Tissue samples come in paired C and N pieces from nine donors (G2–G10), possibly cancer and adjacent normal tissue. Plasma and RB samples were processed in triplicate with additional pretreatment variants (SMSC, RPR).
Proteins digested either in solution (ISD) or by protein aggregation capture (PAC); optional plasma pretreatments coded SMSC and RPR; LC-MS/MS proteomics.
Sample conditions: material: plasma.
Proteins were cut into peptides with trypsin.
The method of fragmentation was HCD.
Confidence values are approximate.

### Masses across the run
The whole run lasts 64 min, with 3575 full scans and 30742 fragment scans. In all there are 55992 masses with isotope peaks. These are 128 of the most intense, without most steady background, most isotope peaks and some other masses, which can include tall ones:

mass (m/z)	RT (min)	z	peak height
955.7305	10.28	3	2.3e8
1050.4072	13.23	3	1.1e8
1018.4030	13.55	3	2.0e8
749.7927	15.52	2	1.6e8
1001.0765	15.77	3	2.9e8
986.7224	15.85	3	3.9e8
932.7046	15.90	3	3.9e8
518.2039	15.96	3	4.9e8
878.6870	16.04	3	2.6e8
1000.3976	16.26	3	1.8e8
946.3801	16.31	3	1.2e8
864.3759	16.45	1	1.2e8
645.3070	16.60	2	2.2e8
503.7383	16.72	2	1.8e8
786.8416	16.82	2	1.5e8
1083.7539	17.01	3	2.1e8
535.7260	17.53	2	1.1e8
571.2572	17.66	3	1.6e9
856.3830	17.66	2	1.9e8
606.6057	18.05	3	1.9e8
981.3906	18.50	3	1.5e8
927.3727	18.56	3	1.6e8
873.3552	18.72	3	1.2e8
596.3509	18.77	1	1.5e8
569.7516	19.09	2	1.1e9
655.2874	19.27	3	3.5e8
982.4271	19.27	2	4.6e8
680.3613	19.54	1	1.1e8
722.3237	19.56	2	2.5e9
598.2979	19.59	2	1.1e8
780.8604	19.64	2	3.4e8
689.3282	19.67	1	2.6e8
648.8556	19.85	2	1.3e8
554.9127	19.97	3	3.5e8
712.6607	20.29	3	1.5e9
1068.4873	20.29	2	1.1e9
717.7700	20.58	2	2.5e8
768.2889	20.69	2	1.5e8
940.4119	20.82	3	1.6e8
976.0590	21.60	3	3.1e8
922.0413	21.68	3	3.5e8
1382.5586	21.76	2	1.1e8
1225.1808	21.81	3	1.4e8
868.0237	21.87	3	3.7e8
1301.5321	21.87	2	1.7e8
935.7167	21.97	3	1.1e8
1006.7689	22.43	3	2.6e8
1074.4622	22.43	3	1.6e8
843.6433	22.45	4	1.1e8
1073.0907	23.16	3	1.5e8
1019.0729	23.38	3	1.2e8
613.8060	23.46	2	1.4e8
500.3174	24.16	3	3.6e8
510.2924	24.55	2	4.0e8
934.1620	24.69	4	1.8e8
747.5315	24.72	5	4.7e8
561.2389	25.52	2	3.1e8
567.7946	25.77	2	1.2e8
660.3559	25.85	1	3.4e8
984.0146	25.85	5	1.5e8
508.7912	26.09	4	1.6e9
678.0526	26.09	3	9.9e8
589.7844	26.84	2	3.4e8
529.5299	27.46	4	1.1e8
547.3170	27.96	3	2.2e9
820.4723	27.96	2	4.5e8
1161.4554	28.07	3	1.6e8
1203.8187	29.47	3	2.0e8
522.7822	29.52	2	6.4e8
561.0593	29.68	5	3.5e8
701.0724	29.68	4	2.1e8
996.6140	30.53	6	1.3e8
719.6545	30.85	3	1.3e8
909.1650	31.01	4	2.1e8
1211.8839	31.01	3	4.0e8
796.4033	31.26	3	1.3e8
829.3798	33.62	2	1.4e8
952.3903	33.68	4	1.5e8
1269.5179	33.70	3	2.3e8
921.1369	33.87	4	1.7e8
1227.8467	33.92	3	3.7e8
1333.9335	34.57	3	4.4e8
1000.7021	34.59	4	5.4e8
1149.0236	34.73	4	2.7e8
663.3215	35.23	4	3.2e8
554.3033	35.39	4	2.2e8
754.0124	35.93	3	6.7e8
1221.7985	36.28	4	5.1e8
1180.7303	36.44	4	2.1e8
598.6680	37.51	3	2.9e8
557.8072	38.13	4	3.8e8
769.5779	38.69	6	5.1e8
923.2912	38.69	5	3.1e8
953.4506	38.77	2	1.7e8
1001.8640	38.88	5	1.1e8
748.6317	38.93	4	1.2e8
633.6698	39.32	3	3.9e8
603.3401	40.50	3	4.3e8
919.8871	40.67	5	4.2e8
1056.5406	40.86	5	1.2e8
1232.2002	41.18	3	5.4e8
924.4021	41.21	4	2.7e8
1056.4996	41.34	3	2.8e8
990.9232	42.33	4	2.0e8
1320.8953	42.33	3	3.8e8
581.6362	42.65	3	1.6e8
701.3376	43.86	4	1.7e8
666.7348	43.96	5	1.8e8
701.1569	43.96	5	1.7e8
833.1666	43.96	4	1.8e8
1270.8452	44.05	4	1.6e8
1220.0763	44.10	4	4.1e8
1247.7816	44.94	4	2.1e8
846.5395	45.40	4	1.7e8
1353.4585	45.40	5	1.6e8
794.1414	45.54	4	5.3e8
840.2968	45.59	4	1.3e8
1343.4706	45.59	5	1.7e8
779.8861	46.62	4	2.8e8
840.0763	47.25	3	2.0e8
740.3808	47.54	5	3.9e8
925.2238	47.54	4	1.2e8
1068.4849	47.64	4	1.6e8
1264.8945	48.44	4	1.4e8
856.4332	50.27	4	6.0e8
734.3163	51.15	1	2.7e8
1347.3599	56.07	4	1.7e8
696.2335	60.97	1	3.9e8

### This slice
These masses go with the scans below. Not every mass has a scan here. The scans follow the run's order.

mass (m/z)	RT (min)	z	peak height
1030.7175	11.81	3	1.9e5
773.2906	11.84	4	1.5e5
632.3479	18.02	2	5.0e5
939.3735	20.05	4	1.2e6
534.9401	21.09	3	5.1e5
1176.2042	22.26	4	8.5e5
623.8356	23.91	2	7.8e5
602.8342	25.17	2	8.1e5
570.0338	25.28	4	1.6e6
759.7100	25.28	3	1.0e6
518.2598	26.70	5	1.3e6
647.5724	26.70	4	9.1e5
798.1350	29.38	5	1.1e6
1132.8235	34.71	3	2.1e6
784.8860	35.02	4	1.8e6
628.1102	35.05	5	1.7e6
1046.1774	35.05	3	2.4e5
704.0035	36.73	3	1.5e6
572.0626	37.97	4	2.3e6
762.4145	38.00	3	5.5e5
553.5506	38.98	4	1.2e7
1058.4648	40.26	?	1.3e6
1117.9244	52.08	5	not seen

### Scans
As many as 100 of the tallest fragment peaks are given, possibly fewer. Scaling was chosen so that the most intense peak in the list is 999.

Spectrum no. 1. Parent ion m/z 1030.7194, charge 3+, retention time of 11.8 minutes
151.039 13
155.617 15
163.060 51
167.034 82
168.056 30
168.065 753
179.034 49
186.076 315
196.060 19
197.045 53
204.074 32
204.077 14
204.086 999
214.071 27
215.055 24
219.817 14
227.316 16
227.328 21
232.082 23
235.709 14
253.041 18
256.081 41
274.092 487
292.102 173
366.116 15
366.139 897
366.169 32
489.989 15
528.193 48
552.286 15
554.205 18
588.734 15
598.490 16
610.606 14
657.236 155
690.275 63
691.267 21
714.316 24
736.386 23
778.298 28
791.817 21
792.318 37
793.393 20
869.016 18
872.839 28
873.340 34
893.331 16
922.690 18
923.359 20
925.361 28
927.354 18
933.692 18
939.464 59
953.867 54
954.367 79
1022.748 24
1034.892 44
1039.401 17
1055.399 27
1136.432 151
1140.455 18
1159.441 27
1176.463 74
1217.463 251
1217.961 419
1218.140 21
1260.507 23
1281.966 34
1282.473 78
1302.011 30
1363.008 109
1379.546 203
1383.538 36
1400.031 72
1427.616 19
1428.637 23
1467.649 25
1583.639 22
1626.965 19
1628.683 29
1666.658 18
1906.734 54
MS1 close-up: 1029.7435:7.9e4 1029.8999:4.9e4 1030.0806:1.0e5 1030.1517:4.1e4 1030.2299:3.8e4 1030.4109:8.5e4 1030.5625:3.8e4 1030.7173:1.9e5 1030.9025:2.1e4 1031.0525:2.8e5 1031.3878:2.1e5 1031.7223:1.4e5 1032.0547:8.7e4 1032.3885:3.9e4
Fragment matches: 554.21 (y4); 691.27 (y5); 778.30 (y6); 925.36 (y7); 1039.40 (y8); 168.07 (HexNAc-2H2O); 186.08 (HexNAc-H2O); 204.09 (HexNAc); 274.09 (NeuAc-H2O); 292.10 (NeuAc); 366.14 (HexHexNAc); 528.19 (Hex2HexNAc); 588.73 (Y0++); 657.24 (HexHexNAcNeuAc); 690.28 (Y1++); 791.82 (Y2++); 872.84 (Y3++); 953.87 (Y4++); 1034.89 (Y5++); 1176.46 (Y0); 1379.55 (Y1); 1906.73 (Y4); 792.32 (Y2++ M+1); 873.34 (Y3++ M+1); 954.37 (Y4++ M+1)
Candidate sequences:
1. HN(HexNAc4Hex5NeuAc1)FSHC(cam)C(cam)SK (confidence 90%)

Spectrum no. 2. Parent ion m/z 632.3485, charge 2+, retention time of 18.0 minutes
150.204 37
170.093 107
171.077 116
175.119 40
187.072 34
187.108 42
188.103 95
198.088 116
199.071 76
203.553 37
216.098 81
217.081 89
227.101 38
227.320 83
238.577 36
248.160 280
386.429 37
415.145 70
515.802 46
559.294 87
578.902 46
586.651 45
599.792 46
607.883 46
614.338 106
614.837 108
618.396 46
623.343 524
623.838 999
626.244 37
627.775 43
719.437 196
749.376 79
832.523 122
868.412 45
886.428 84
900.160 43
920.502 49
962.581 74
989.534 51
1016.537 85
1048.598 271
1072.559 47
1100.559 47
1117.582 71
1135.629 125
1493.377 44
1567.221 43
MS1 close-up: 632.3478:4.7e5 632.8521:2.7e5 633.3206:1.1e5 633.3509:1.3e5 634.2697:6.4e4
Fragment matches: 248.16 (y2); 618.40 (y5); 719.44 (y6); 832.52 (y7); 1048.60 (y9); 1135.63 (y10); 216.10 (b2); 1016.54 (b9); 1117.58 (b10); 559.29 (b10++); 515.80 (y9-H2O++); 198.09 (b2-H2O); 199.07 (b2-NH3); 415.15 (b4-NH3); 886.43 (b8-NH3); 1100.56 (b10-NH3); 188.10 (a2); 623.34 (p-H2O++); 623.84 (p-NH3++); 217.08 (int SE)
Candidate sequences:
1. QSSEITRTITK (confidence 99%)

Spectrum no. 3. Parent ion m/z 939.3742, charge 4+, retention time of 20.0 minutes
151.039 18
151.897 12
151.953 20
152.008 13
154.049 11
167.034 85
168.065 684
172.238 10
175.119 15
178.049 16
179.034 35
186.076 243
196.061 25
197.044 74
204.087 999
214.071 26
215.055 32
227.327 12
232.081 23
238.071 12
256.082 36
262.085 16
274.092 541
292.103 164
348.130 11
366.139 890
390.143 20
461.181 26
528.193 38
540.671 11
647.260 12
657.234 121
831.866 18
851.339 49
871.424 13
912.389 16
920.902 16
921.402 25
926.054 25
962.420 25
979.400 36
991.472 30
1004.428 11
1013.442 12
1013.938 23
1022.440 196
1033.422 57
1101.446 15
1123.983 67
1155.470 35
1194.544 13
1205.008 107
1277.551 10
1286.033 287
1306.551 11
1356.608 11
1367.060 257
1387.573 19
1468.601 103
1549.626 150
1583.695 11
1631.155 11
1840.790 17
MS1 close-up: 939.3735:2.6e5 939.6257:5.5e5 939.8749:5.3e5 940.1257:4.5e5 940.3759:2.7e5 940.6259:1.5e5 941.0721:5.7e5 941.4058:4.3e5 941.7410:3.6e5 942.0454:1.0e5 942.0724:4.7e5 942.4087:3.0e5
Fragment matches: 175.12 (y1); 1194.54 (y10); 262.09 (b2); 390.14 (b3); 461.18 (b4); 647.26 (b5); 871.42 (y7-H2O); 168.07 (HexNAc-2H2O); 186.08 (HexNAc-H2O); 204.09 (HexNAc); 274.09 (NeuAc-H2O); 292.10 (NeuAc); 366.14 (HexHexNAc); 528.19 (Hex2HexNAc); 657.23 (HexHexNAcNeuAc); 920.90 (Y0++); 1022.44 (Y1++); 1123.98 (Y2++); 1205.01 (Y3++); 1286.03 (Y4++); 1367.06 (Y5++); 1840.79 (Y0); 921.40 (Y0++ M+1)
Candidate sequences:
1. TC(cam)QAWSSMTPHQHN(HexNAc4Hex5NeuAc1)R (confidence 90%)

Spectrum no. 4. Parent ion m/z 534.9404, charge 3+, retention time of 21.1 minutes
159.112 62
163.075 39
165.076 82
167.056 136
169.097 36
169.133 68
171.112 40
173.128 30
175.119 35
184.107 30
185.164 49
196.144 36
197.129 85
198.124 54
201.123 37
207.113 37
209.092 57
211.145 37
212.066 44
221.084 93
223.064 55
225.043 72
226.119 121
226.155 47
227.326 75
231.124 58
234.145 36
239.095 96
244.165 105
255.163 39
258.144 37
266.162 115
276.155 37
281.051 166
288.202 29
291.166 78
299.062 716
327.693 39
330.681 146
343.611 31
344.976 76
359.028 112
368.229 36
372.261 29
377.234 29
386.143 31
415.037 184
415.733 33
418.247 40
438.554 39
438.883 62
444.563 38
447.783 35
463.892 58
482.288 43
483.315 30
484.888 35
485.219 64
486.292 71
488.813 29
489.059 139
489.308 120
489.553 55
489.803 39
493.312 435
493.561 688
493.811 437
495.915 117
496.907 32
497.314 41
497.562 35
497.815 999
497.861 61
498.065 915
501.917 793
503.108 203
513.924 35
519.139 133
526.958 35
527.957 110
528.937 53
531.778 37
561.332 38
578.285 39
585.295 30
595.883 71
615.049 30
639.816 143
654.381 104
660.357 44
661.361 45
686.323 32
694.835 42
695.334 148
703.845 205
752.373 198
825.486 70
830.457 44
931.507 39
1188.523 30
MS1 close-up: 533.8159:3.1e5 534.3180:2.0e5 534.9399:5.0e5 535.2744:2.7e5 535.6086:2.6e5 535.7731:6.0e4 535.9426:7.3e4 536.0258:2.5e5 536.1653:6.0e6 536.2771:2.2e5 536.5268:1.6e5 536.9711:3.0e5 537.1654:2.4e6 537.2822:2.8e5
Fragment matches: 234.15 (y2); 291.17 (y3); 830.46 (y7); 415.73 (y7++); 931.51 (y8); 531.78 (y9++); 639.82 (y11++); 703.85 (y12++); 752.37 (y13++); 501.92 (y13+++); 197.13 (b2); 694.84 (y12-H2O++); 695.33 (y12-NH3++); 169.13 (a2); 528.94 (p-H2O+++)
Candidate sequences:
1. VPQTDMTFRHVGSK (confidence 90%)

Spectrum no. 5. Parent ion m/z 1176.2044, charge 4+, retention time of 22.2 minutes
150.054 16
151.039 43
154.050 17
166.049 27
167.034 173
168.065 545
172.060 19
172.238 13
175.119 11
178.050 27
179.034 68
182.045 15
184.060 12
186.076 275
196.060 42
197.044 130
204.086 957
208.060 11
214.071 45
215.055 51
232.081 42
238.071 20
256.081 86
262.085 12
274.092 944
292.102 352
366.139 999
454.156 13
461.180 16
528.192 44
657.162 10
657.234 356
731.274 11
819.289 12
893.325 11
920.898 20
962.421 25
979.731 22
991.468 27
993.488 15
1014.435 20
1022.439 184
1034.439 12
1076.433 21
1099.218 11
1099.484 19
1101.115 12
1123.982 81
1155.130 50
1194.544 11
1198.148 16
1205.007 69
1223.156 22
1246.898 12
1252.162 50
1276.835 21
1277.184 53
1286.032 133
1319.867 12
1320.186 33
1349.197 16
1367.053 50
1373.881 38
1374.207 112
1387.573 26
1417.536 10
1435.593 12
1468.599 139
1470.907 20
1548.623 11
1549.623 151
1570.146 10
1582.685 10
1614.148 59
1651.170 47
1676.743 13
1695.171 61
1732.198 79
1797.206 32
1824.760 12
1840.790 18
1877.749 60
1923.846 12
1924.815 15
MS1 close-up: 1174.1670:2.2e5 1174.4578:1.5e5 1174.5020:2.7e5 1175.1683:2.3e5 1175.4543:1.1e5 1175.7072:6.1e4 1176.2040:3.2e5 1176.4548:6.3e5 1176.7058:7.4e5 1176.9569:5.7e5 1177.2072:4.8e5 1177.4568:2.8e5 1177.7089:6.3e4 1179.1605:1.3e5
Fragment matches: 175.12 (y1); 1194.54 (y10); 262.09 (b2); 461.18 (b4); 168.07 (HexNAc-2H2O); 186.08 (HexNAc-H2O); 204.09 (HexNAc); 274.09 (NeuAc-H2O); 292.10 (NeuAc); 366.14 (HexHexNAc); 528.19 (Hex2HexNAc); 657.23 (HexHexNAcNeuAc); 920.90 (Y0++); 1022.44 (Y1++); 1123.98 (Y2++); 1205.01 (Y3++); 1286.03 (Y4++); 1367.05 (Y5++); 1840.79 (Y0)
Candidate sequences:
1. TC(cam)QAWSSMTPHQHN(HexNAc5Hex6NeuAc3)R (confidence 90%)

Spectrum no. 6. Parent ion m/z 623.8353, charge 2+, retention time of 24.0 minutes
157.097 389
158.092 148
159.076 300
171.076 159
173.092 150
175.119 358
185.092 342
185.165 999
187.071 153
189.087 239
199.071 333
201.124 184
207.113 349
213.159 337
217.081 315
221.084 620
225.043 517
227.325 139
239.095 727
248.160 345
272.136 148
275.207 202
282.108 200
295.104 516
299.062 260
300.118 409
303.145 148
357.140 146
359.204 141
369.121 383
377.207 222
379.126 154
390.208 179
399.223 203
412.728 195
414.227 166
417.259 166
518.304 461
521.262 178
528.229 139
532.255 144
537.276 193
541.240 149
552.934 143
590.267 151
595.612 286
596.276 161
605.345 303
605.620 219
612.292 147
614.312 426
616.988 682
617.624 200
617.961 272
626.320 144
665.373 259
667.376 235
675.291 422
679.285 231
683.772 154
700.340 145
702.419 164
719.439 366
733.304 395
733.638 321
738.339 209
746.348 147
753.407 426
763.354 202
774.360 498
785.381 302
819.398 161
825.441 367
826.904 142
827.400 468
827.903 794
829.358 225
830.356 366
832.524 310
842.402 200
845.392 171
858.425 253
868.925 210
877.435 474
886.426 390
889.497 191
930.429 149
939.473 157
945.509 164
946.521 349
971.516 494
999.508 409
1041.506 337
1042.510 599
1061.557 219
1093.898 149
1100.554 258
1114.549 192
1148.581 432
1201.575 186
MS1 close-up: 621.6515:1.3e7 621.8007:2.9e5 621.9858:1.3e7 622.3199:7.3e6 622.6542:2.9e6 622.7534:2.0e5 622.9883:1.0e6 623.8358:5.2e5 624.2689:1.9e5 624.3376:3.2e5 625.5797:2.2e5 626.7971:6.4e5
Relative to scan 2, this peptide measures about 17.03 Da lighter. Shared peaks include that scan's y2, y6 and y7. Shifted by that mass: that scan's b2 to 199.07, b9 to 999.51, b10 to 1100.55.
Fragment matches: 248.16 (y2); 719.44 (y6); 832.52 (y7); 199.07 (b2); 528.23 (b5); 785.38 (b7); 886.43 (b8); 999.51 (b9); 1100.55 (b10); 702.42 (y6-NH3); 171.08 (a2); 858.43 (a8); 971.52 (a9)
Candidate sequences:
1. (pyro)-QSSEITRTITK (confidence 90%)

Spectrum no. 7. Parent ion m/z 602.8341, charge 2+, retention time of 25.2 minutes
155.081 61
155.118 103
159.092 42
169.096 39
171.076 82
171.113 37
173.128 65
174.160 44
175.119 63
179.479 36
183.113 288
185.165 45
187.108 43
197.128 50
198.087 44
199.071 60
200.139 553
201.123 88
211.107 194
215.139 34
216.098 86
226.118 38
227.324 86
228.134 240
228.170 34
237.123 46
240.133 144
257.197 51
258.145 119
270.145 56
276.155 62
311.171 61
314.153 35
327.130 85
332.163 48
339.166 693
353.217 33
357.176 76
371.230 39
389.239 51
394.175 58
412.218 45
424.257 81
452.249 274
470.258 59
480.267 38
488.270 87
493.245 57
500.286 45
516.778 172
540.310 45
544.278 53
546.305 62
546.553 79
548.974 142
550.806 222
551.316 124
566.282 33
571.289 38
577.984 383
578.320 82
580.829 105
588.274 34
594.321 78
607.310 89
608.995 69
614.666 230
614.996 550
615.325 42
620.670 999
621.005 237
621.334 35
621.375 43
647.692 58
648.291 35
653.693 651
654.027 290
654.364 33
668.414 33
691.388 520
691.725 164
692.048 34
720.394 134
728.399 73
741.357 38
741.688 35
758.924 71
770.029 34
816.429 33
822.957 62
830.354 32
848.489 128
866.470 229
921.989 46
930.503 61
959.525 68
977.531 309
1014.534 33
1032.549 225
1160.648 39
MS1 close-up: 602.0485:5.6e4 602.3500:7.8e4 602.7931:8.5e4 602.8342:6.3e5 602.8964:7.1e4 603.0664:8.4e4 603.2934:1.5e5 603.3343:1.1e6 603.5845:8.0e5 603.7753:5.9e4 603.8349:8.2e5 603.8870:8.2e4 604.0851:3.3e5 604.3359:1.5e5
Fragment matches: 276.16 (y2); 389.24 (y3); 607.31 (y5); 720.39 (y6); 848.49 (y7); 977.53 (y8); 228.13 (b2); 357.18 (b3); 816.43 (b7); 258.15 (y2-H2O); 371.23 (y3-H2O); 959.53 (y8-H2O); 480.27 (y8-H2O++); 211.11 (b2-NH3); 339.17 (b3-H2O); 200.14 (a2); 594.32 (p-NH3++); 314.15 (int ISM-H2O); 332.16 (int ISM)
Candidate sequences:
1. NIEKISMLEK (confidence 99%)

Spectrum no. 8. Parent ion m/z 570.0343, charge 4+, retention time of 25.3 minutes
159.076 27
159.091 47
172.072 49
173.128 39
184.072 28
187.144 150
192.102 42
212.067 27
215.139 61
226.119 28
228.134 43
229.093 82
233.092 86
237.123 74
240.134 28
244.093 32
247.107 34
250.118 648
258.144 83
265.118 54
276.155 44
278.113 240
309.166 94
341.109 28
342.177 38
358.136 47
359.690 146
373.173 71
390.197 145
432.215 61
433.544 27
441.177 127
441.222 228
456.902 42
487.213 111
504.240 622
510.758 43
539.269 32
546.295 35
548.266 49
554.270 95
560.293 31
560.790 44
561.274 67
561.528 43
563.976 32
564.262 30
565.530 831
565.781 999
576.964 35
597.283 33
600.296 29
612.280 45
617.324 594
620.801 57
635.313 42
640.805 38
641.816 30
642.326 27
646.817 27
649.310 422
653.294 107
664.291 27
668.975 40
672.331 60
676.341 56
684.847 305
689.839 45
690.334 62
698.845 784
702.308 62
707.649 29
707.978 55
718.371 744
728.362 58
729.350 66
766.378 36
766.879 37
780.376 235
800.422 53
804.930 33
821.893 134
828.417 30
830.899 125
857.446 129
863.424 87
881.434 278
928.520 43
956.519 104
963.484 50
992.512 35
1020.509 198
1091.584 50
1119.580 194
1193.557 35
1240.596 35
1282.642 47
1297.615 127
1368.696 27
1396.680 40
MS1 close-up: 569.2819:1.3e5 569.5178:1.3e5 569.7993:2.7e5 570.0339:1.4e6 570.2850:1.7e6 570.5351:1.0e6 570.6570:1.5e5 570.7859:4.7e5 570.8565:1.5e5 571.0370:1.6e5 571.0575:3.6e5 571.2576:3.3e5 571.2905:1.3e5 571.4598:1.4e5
Fragment matches: 276.16 (y2); 390.20 (y3); 504.24 (y4); 617.32 (y5); 309.17 (y5++); 718.37 (y6); 359.69 (y6++); 881.43 (y7); 441.22 (y7++); 278.11 (b2); 441.18 (b3); 1240.60 (b10); 620.80 (b10++); 1297.62 (b11); 649.31 (b11++); 1396.68 (b12); 698.85 (b12++); 780.38 (b13++); 830.90 (b14++); 554.27 (b14+++); 258.14 (y2-H2O); 373.17 (y3-NH3); 487.21 (y4-NH3); 600.30 (y5-NH3); 863.42 (y7-H2O); 432.22 (y7-H2O++); 963.48 (y8-NH3); 510.76 (y9-NH3++); 689.84 (b12-H2O++); 690.33 (b12-NH3++); 821.89 (b14-H2O++); 250.12 (a2); 1368.70 (a12); 565.53 (p-H2O++++); 565.78 (p-NH3++++); 187.14 (int TL-CO); 215.14 (int TL); 228.13 (int LN); 229.09 (int NN); 237.12 (int YT-CO); 244.09 (int NE); 247.11 (int YT-H2O); 265.12 (int YT); 342.18 (int LNN); 358.14 (int NNE)
Candidate sequences:
1. NYYKLRTEGDGVYTLNNEK (confidence 99%)

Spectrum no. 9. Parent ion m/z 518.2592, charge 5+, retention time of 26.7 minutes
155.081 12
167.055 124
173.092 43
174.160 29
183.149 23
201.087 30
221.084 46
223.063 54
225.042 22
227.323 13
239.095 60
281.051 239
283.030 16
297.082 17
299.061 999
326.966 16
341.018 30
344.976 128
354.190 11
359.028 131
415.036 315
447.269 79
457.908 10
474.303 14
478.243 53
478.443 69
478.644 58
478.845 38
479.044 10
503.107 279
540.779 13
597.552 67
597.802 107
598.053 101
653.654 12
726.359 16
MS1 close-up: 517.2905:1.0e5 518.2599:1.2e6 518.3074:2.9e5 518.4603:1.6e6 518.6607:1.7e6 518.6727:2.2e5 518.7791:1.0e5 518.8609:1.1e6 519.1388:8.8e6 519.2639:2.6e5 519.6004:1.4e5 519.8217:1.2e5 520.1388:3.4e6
Fragment matches: 474.30 (y4); 540.78 (y10++); 457.91 (y12+++); 653.65 (y17+++); 726.36 (y19+++); 478.24 (y21^5); 201.09 (b2); 173.09 (a2); 478.44 (y21^5 M+1); 478.64 (y21^5 M+2); 478.85 (y21^5 M+3)
Candidate sequences:
1. AEPLAFTFSHDYKGSTSHHLVSR (confidence 90%)

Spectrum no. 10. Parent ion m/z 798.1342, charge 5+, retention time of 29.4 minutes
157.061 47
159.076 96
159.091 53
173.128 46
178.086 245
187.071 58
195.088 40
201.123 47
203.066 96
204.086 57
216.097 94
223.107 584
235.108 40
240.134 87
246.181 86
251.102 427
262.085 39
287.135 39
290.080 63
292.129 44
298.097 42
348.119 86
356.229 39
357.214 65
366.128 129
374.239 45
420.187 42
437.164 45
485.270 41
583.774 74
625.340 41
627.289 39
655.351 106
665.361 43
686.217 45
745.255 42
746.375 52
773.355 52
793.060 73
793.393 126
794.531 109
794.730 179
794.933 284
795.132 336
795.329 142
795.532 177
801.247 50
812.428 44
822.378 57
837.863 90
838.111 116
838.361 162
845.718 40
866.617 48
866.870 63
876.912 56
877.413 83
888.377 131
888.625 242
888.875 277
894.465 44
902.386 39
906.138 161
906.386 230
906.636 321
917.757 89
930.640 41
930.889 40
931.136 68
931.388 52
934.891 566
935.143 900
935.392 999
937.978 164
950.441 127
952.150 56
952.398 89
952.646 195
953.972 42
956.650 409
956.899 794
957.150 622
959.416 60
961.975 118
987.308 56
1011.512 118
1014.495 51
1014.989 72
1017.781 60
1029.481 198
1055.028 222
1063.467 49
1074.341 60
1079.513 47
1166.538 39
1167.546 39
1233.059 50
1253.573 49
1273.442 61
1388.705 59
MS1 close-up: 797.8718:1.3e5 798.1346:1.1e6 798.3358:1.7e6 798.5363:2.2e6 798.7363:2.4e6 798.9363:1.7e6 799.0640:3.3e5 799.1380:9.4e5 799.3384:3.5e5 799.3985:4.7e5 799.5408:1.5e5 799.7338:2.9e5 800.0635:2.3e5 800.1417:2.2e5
Fragment matches: 246.18 (y2); 374.24 (y3); 665.36 (y5); 812.43 (y6); 1029.48 (y8); 1166.54 (y9); 583.77 (y9++); 1253.57 (y10); 627.29 (y10++); 876.91 (y15++); 950.44 (y16++); 1014.50 (y17++); 845.72 (y21+++); 1017.78 (y26+++); 1063.47 (y27+++); 251.10 (b2); 366.13 (b3); 437.16 (b4); 356.23 (y3-H2O); 357.21 (y3-NH3); 485.27 (y4-NH3); 348.12 (b3-H2O); 223.11 (a2); 794.53 (p-H2O^5); 794.73 (p-NH3^5); 794.93 (p-NH3^5 M+1); 795.13 (p-NH3^5 M+2); 795.33 (p-NH3^5 M+3); 877.41 (y15++ M+1); 1014.99 (y17++ M+1); 1167.55 (y9 M+1)
Candidate sequences:
1. YSDASDC(cam)HGEDSQAFC(cam)EKFSGQLNSHGC(cam)FYQQVK (confidence 90%)

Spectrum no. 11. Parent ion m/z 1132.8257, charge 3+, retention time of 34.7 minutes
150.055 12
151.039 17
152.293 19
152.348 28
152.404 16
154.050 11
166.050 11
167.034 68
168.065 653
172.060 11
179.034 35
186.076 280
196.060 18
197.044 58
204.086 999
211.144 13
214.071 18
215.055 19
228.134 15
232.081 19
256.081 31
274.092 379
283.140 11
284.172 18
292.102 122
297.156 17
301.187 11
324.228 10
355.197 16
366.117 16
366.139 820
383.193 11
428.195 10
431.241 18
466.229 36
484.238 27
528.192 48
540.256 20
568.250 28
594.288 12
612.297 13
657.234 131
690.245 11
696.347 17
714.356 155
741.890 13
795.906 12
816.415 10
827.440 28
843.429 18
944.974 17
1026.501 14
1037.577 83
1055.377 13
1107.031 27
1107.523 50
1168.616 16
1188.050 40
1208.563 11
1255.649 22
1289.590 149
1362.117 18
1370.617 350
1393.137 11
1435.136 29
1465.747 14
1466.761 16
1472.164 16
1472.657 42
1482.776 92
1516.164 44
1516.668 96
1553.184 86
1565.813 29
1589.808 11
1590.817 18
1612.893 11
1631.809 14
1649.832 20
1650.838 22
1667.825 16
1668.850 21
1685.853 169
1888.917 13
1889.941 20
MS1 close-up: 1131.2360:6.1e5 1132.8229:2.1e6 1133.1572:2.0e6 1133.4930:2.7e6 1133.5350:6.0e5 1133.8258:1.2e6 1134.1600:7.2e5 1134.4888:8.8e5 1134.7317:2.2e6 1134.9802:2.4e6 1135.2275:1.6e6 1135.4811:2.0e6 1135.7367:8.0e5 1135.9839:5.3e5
Fragment matches: 284.17 (y2); 431.24 (y3); 714.36 (y6); 827.44 (y7); 1037.58 (y9); 1168.62 (y10); 1255.65 (y11); 228.13 (b2); 696.35 (y6-H2O); 297.16 (b3-H2O); 428.20 (b4-H2O); 168.07 (HexNAc-2H2O); 186.08 (HexNAc-H2O); 204.09 (HexNAc); 274.09 (NeuAc-H2O); 292.10 (NeuAc); 366.14 (HexHexNAc); 528.19 (Hex2HexNAc); 657.23 (HexHexNAcNeuAc); 741.89 (Y0++); 843.43 (Y1++); 944.97 (Y2++); 1107.03 (Y4++); 1188.05 (Y5++); 1482.78 (Y0); 1685.85 (Y1); 211.14 (int PL); 324.23 (int PLL); 568.25 (int PADFH); 1107.52 (Y4++ M+1)
Candidate sequences:
1. N(HexNAc4Hex5NeuAc1)LSMPLLPADFHK (confidence 90%)

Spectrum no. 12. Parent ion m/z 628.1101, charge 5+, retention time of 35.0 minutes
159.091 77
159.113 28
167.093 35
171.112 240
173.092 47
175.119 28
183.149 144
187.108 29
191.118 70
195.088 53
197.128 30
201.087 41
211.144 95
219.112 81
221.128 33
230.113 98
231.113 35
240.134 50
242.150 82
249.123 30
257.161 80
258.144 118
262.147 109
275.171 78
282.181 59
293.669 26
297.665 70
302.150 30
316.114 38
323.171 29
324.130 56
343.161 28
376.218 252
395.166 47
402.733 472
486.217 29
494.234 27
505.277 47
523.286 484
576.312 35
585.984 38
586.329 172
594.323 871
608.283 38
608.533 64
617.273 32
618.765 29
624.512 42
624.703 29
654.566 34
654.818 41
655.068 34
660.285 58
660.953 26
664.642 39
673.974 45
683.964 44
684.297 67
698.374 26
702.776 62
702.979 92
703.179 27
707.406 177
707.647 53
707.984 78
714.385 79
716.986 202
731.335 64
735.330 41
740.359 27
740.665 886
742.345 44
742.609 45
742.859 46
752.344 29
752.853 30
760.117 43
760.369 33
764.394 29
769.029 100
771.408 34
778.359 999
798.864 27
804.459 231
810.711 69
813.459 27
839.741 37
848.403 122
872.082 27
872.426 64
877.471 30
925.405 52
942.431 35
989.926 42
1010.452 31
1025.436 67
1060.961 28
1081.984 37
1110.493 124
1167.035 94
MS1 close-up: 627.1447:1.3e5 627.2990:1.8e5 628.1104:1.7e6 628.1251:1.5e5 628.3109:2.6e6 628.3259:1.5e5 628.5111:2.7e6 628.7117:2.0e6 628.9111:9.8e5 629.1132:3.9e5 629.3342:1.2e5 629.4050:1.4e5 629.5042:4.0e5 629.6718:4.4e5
Fragment matches: 275.17 (y2); 376.22 (y3); 523.29 (y4); 262.15 (y4++); 594.32 (y5); 297.67 (y5++); 707.41 (y6); 804.46 (y7); 402.73 (y7++); 771.41 (y14++); 171.11 (b2); 242.15 (b3); 486.22 (b5); 1010.45 (b18++); 673.97 (b18+++); 716.99 (b19+++); 1110.49 (b20++); 740.67 (b20+++); 1167.04 (b21++); 778.36 (b21+++); 810.71 (b22+++); 848.40 (b23+++); 872.08 (b24+++); 257.16 (y2-H2O); 258.14 (y2-NH3); 505.28 (y4-H2O); 576.31 (y5-H2O); 624.51 (p-H2O^5); 624.70 (p-NH3^5); 167.09 (int GH-CO); 173.09 (int AE-CO); 183.15 (int LP-CO); 191.12 (int AF-CO); 195.09 (int GH); 201.09 (int AE); 211.14 (int LP); 219.11 (int AF); 221.13 (int TF-CO); 230.11 (int TQ); 231.11 (int TF-H2O); 249.12 (int TF); 282.18 (int ALP); 316.11 (int AED); 324.13 (int GHE); 395.17 (int GHEA); 159.09 (imm(W))
Candidate sequences:
1. VAAEDWKKGDTFSC(cam)MVGHEALPLAFTQK (confidence 90%)

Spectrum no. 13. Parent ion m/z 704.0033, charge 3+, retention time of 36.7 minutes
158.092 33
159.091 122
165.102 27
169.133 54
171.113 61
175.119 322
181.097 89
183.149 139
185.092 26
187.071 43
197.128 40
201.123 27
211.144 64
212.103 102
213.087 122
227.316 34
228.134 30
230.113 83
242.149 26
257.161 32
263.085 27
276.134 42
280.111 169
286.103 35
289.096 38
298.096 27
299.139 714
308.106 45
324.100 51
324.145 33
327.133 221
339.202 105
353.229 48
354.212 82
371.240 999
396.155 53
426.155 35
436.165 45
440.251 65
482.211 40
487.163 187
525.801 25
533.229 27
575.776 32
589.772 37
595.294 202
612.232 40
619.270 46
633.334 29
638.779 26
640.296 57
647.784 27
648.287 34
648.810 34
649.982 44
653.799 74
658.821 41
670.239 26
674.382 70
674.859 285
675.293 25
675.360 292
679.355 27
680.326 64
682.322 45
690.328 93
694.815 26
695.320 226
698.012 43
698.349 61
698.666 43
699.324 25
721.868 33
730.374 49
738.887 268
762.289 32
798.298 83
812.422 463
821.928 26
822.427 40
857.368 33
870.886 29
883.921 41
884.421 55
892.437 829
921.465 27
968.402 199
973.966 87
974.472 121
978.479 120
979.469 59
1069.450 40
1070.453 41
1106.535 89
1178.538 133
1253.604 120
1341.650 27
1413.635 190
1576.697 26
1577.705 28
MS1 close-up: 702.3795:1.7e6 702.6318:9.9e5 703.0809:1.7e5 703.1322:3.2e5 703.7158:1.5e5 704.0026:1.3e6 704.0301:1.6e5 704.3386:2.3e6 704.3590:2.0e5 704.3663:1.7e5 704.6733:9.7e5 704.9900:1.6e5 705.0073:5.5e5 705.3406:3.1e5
Fragment matches: 175.12 (y1); 371.24 (y3); 633.33 (y5); 674.86 (y11++); 738.89 (y12++); 812.42 (y13++); 892.44 (y14++); 595.29 (y14+++); 973.97 (y15++); 327.13 (b2); 487.16 (b3); 762.29 (b5); 158.09 (y1-NH3); 257.16 (y2-NH3); 353.23 (y3-H2O); 354.21 (y3-NH3); 730.37 (y12-NH3++); 883.92 (y14-NH3++); 299.14 (a2); 169.13 (int PV-CO); 185.09 (int DP-CO); 197.13 (int PV); 213.09 (int DP); 276.13 (int FQ); 280.11 (int C(cam)F-CO); 308.11 (int C(cam)F); 324.10 (int YC(cam)); 436.17 (int C(cam)FQ); 675.36 (y11++ M+1); 884.42 (y14-NH3++ M+1); 974.47 (y15++ M+1)
Candidate sequences:
1. YYC(cam)FQGNQFLRFDPVR (confidence 99%)

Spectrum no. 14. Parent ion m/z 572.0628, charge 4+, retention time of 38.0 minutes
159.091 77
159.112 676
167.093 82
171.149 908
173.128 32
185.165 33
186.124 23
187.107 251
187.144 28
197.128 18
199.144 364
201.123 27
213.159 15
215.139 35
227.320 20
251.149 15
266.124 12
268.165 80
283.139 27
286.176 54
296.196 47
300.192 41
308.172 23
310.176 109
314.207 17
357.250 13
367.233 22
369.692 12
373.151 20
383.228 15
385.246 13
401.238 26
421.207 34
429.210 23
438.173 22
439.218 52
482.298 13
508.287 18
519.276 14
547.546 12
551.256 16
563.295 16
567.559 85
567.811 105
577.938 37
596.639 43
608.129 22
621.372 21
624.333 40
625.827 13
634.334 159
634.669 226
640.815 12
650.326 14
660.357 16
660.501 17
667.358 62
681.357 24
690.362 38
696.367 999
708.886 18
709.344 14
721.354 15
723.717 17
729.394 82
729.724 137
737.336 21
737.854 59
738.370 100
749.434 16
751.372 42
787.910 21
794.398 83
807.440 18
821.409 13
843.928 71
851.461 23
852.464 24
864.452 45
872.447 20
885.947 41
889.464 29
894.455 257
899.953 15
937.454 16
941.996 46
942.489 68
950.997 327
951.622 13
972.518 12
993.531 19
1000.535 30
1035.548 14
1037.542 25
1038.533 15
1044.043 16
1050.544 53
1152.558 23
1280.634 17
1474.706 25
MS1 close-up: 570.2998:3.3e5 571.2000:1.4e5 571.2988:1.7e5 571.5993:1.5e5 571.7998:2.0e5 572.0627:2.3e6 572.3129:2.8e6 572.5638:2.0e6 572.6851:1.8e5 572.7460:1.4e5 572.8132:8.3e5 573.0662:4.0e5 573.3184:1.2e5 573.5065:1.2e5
Fragment matches: 310.18 (y2); 439.22 (y3); 624.33 (y5); 738.37 (y6); 369.69 (y6++); 851.46 (y7); 1037.54 (y8); 519.28 (y8++); 1152.56 (y9); 1280.63 (y10); 640.82 (y10++); 1474.71 (y11); 737.85 (y11++); 794.40 (y12++); 843.93 (y13++); 894.46 (y14++); 596.64 (y14+++); 951.00 (y15++); 634.33 (y15+++); 1000.54 (y16++); 667.36 (y16+++); 1044.04 (y17++); 696.37 (y17+++); 729.39 (y18+++); 199.14 (b2); 286.18 (b3); 385.25 (b4); 421.21 (y3-H2O); 721.35 (y6-NH3); 885.95 (y14-NH3++); 942.00 (y15-H2O++); 942.49 (y15-NH3++); 268.17 (b3-H2O); 367.23 (b4-H2O); 708.89 (b12-H2O++); 171.15 (a2); 357.25 (a4); 567.56 (p-H2O++++); 567.81 (p-NH3++++); 159.11 (int VS-CO); 173.13 (int TV-CO); 185.17 (int VL-CO); 186.12 (int GK); 187.11 (int VS); 187.14 (int LT-CO); 197.13 (int LT-H2O); 201.12 (int TV); 213.16 (int VL); 215.14 (int LT); 296.20 (int VLT-H2O); 300.19 (int SVL); 308.17 (int LH(cam)); 314.21 (int VLT); 401.24 (int SVLT); 429.21 (int NGKE); 438.17 (int H(cam)QD); 508.29 (int TVLH(cam)); 551.26 (int LH(cam)QD); 159.09 (imm(W)); 634.67 (y15+++ M+1); 729.72 (y18+++ M+1); 852.46 (y7 M+1)
Candidate sequences:
1. VVSVLTVLH(cam)QDWLNGKEYK (confidence 90%)

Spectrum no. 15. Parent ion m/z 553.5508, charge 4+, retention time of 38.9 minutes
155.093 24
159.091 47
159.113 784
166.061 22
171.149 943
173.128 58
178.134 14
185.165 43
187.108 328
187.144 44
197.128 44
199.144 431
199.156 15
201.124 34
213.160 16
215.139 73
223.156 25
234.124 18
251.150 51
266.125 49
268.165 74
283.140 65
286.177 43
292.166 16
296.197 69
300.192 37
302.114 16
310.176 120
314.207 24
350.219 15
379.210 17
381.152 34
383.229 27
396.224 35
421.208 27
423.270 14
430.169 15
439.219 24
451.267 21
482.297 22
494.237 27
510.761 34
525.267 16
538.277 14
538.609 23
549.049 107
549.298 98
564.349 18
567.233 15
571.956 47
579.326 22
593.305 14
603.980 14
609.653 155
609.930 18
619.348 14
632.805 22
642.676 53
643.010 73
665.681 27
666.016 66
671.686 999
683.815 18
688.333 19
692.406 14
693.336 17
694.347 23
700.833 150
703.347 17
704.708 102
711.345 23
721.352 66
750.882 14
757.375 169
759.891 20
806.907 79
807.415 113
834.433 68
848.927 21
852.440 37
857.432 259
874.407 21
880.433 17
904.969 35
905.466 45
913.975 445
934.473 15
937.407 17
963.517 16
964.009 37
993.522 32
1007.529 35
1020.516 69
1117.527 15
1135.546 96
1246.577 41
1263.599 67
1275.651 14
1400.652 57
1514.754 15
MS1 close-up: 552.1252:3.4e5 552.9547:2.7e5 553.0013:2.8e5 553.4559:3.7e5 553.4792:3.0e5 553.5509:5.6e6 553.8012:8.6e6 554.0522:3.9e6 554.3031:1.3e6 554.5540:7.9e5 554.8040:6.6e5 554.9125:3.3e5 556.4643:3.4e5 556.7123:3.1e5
Compared with scan 14, this peptide measures about 74.05 Da lighter. Shared peaks include scan 14's b2, b3, y2 and y3. Shifted by that mass, divided by the ion's charge: that scan's y11 to 1400.65, y11++ to 700.83, y12++ to 757.38, y13++ to 806.91, y14++ to 857.43.
Fragment matches: 310.18 (y2); 439.22 (y3); 721.35 (y6); 834.43 (y7); 1020.52 (y8); 510.76 (y8++); 1135.55 (y9); 1263.60 (y10); 1400.65 (y11); 700.83 (y11++); 757.38 (y12++); 806.91 (y13++); 538.28 (y13+++); 857.43 (y14++); 571.96 (y14+++); 913.98 (y15++); 609.65 (y15+++); 963.52 (y16++); 642.68 (y16+++); 671.69 (y17+++); 704.71 (y18+++); 199.14 (b2); 286.18 (b3); 292.17 (y2-H2O); 421.21 (y3-H2O); 703.35 (y6-H2O); 1117.53 (y9-H2O); 1246.58 (y10-NH3); 848.93 (y14-NH3++); 904.97 (y15-H2O++); 905.47 (y15-NH3++); 268.17 (b3-H2O); 171.15 (a2); 549.05 (p-H2O++++); 549.30 (p-NH3++++); 159.11 (int VS-CO); 173.13 (int TV-CO); 185.17 (int VL-CO); 187.11 (int VS); 187.14 (int LT-CO); 197.13 (int LT-H2O); 201.12 (int TV); 213.16 (int VL); 215.14 (int LT); 223.16 (int LH-CO); 251.15 (int LH); 266.13 (int HQ); 283.14 (int N(-nh3)GK); 296.20 (int VLT-H2O); 300.19 (int SVL); 302.11 (int DW); 314.21 (int VLT); 350.22 (int VLH); 379.21 (int LHQ); 381.15 (int HQD); 396.22 (int LN(-nh3)GK); 430.17 (int QDW); 451.27 (int TVLH); 494.24 (int LHQD); 567.23 (int HQDW); 159.09 (imm(W)); 538.61 (y13+++ M+1); 643.01 (y16+++ M+1); 807.42 (y13++ M+1)
Candidate sequences:
1. VVSVLTVLHQDWLN(-nh3)GKEYK (confidence 75%)

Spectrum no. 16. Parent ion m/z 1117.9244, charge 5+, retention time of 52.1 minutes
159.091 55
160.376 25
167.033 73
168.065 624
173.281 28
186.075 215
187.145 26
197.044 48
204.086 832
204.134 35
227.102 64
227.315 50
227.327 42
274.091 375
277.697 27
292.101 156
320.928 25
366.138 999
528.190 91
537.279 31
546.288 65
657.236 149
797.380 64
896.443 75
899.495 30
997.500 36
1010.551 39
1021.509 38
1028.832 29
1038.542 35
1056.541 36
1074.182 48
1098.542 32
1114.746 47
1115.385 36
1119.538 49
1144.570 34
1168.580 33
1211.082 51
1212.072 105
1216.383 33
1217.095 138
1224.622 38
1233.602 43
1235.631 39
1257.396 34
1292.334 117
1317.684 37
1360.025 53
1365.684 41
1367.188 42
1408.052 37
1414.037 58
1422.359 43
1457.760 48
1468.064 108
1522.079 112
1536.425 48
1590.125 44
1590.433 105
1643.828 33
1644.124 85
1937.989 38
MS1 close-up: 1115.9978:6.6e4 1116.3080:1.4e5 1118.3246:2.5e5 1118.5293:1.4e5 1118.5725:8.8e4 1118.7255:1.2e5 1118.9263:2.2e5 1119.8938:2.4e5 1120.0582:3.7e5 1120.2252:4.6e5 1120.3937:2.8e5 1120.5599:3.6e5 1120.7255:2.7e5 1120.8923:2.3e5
Fragment matches: 204.13 (y2); 537.28 (y4); 797.38 (b8); 896.44 (b9); 997.50 (b10); 1144.57 (b11); 1457.76 (b14); 168.07 (HexNAc-2H2O); 186.08 (HexNAc-H2O); 204.09 (HexNAc); 274.09 (NeuAc-H2O); 292.10 (NeuAc); 366.14 (HexHexNAc); 528.19 (Hex2HexNAc); 657.24 (HexHexNAcNeuAc); 1224.62 (Y0+++); 1292.33 (Y1+++); 1360.03 (Y2+++); 1414.04 (Y3+++); 1468.06 (Y4+++); 1522.08 (Y5+++); 1937.99 (Y1++); 159.09 (imm(W))
Candidate sequences:
1. VEGSSSHLVTFTVLPLEIGLHNIN(HexNAc4Hex5NeuAc1)FSLETWFGK (confidence 90%)

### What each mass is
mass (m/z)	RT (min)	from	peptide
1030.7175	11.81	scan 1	HN(HexNAc4Hex5NeuAc1)FSHC(cam)C(cam)SK
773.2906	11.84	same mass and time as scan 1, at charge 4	HN(HexNAc4Hex5NeuAc1)FSHC(cam)C(cam)SK
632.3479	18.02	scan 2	QSSEITRTITK
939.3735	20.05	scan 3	TC(cam)QAWSSMTPHQHN(HexNAc4Hex5NeuAc1)R
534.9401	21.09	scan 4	VPQTDMTFRHVGSK
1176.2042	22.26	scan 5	TC(cam)QAWSSMTPHQHN(HexNAc5Hex6NeuAc3)R
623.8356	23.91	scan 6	(pyro)-QSSEITRTITK
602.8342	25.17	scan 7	NIEKISMLEK
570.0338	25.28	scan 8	NYYKLRTEGDGVYTLNNEK
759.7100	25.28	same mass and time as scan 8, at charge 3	NYYKLRTEGDGVYTLNNEK
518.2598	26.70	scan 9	AEPLAFTFSHDYKGSTSHHLVSR
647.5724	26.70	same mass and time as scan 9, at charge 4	AEPLAFTFSHDYKGSTSHHLVSR
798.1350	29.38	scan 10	YSDASDC(cam)HGEDSQAFC(cam)EKFSGQLNSHGC(cam)FYQQVK
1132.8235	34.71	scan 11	N(HexNAc4Hex5NeuAc1)LSMPLLPADFHK
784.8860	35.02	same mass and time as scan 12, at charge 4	VAAEDWKKGDTFSC(cam)MVGHEALPLAFTQK
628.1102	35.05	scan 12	VAAEDWKKGDTFSC(cam)MVGHEALPLAFTQK
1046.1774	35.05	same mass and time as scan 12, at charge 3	VAAEDWKKGDTFSC(cam)MVGHEALPLAFTQK
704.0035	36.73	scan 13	YYC(cam)FQGNQFLRFDPVR
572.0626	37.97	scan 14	VVSVLTVLH(cam)QDWLNGKEYK
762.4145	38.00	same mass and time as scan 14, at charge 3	VVSVLTVLH(cam)QDWLNGKEYK
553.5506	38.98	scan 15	VVSVLTVLHQDWLN(-nh3)GKEYK (uncertain)
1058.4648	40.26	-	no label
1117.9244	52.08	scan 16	VEGSSSHLVTFTVLPLEIGLHNIN(HexNAc4Hex5NeuAc1)FSLETWFGK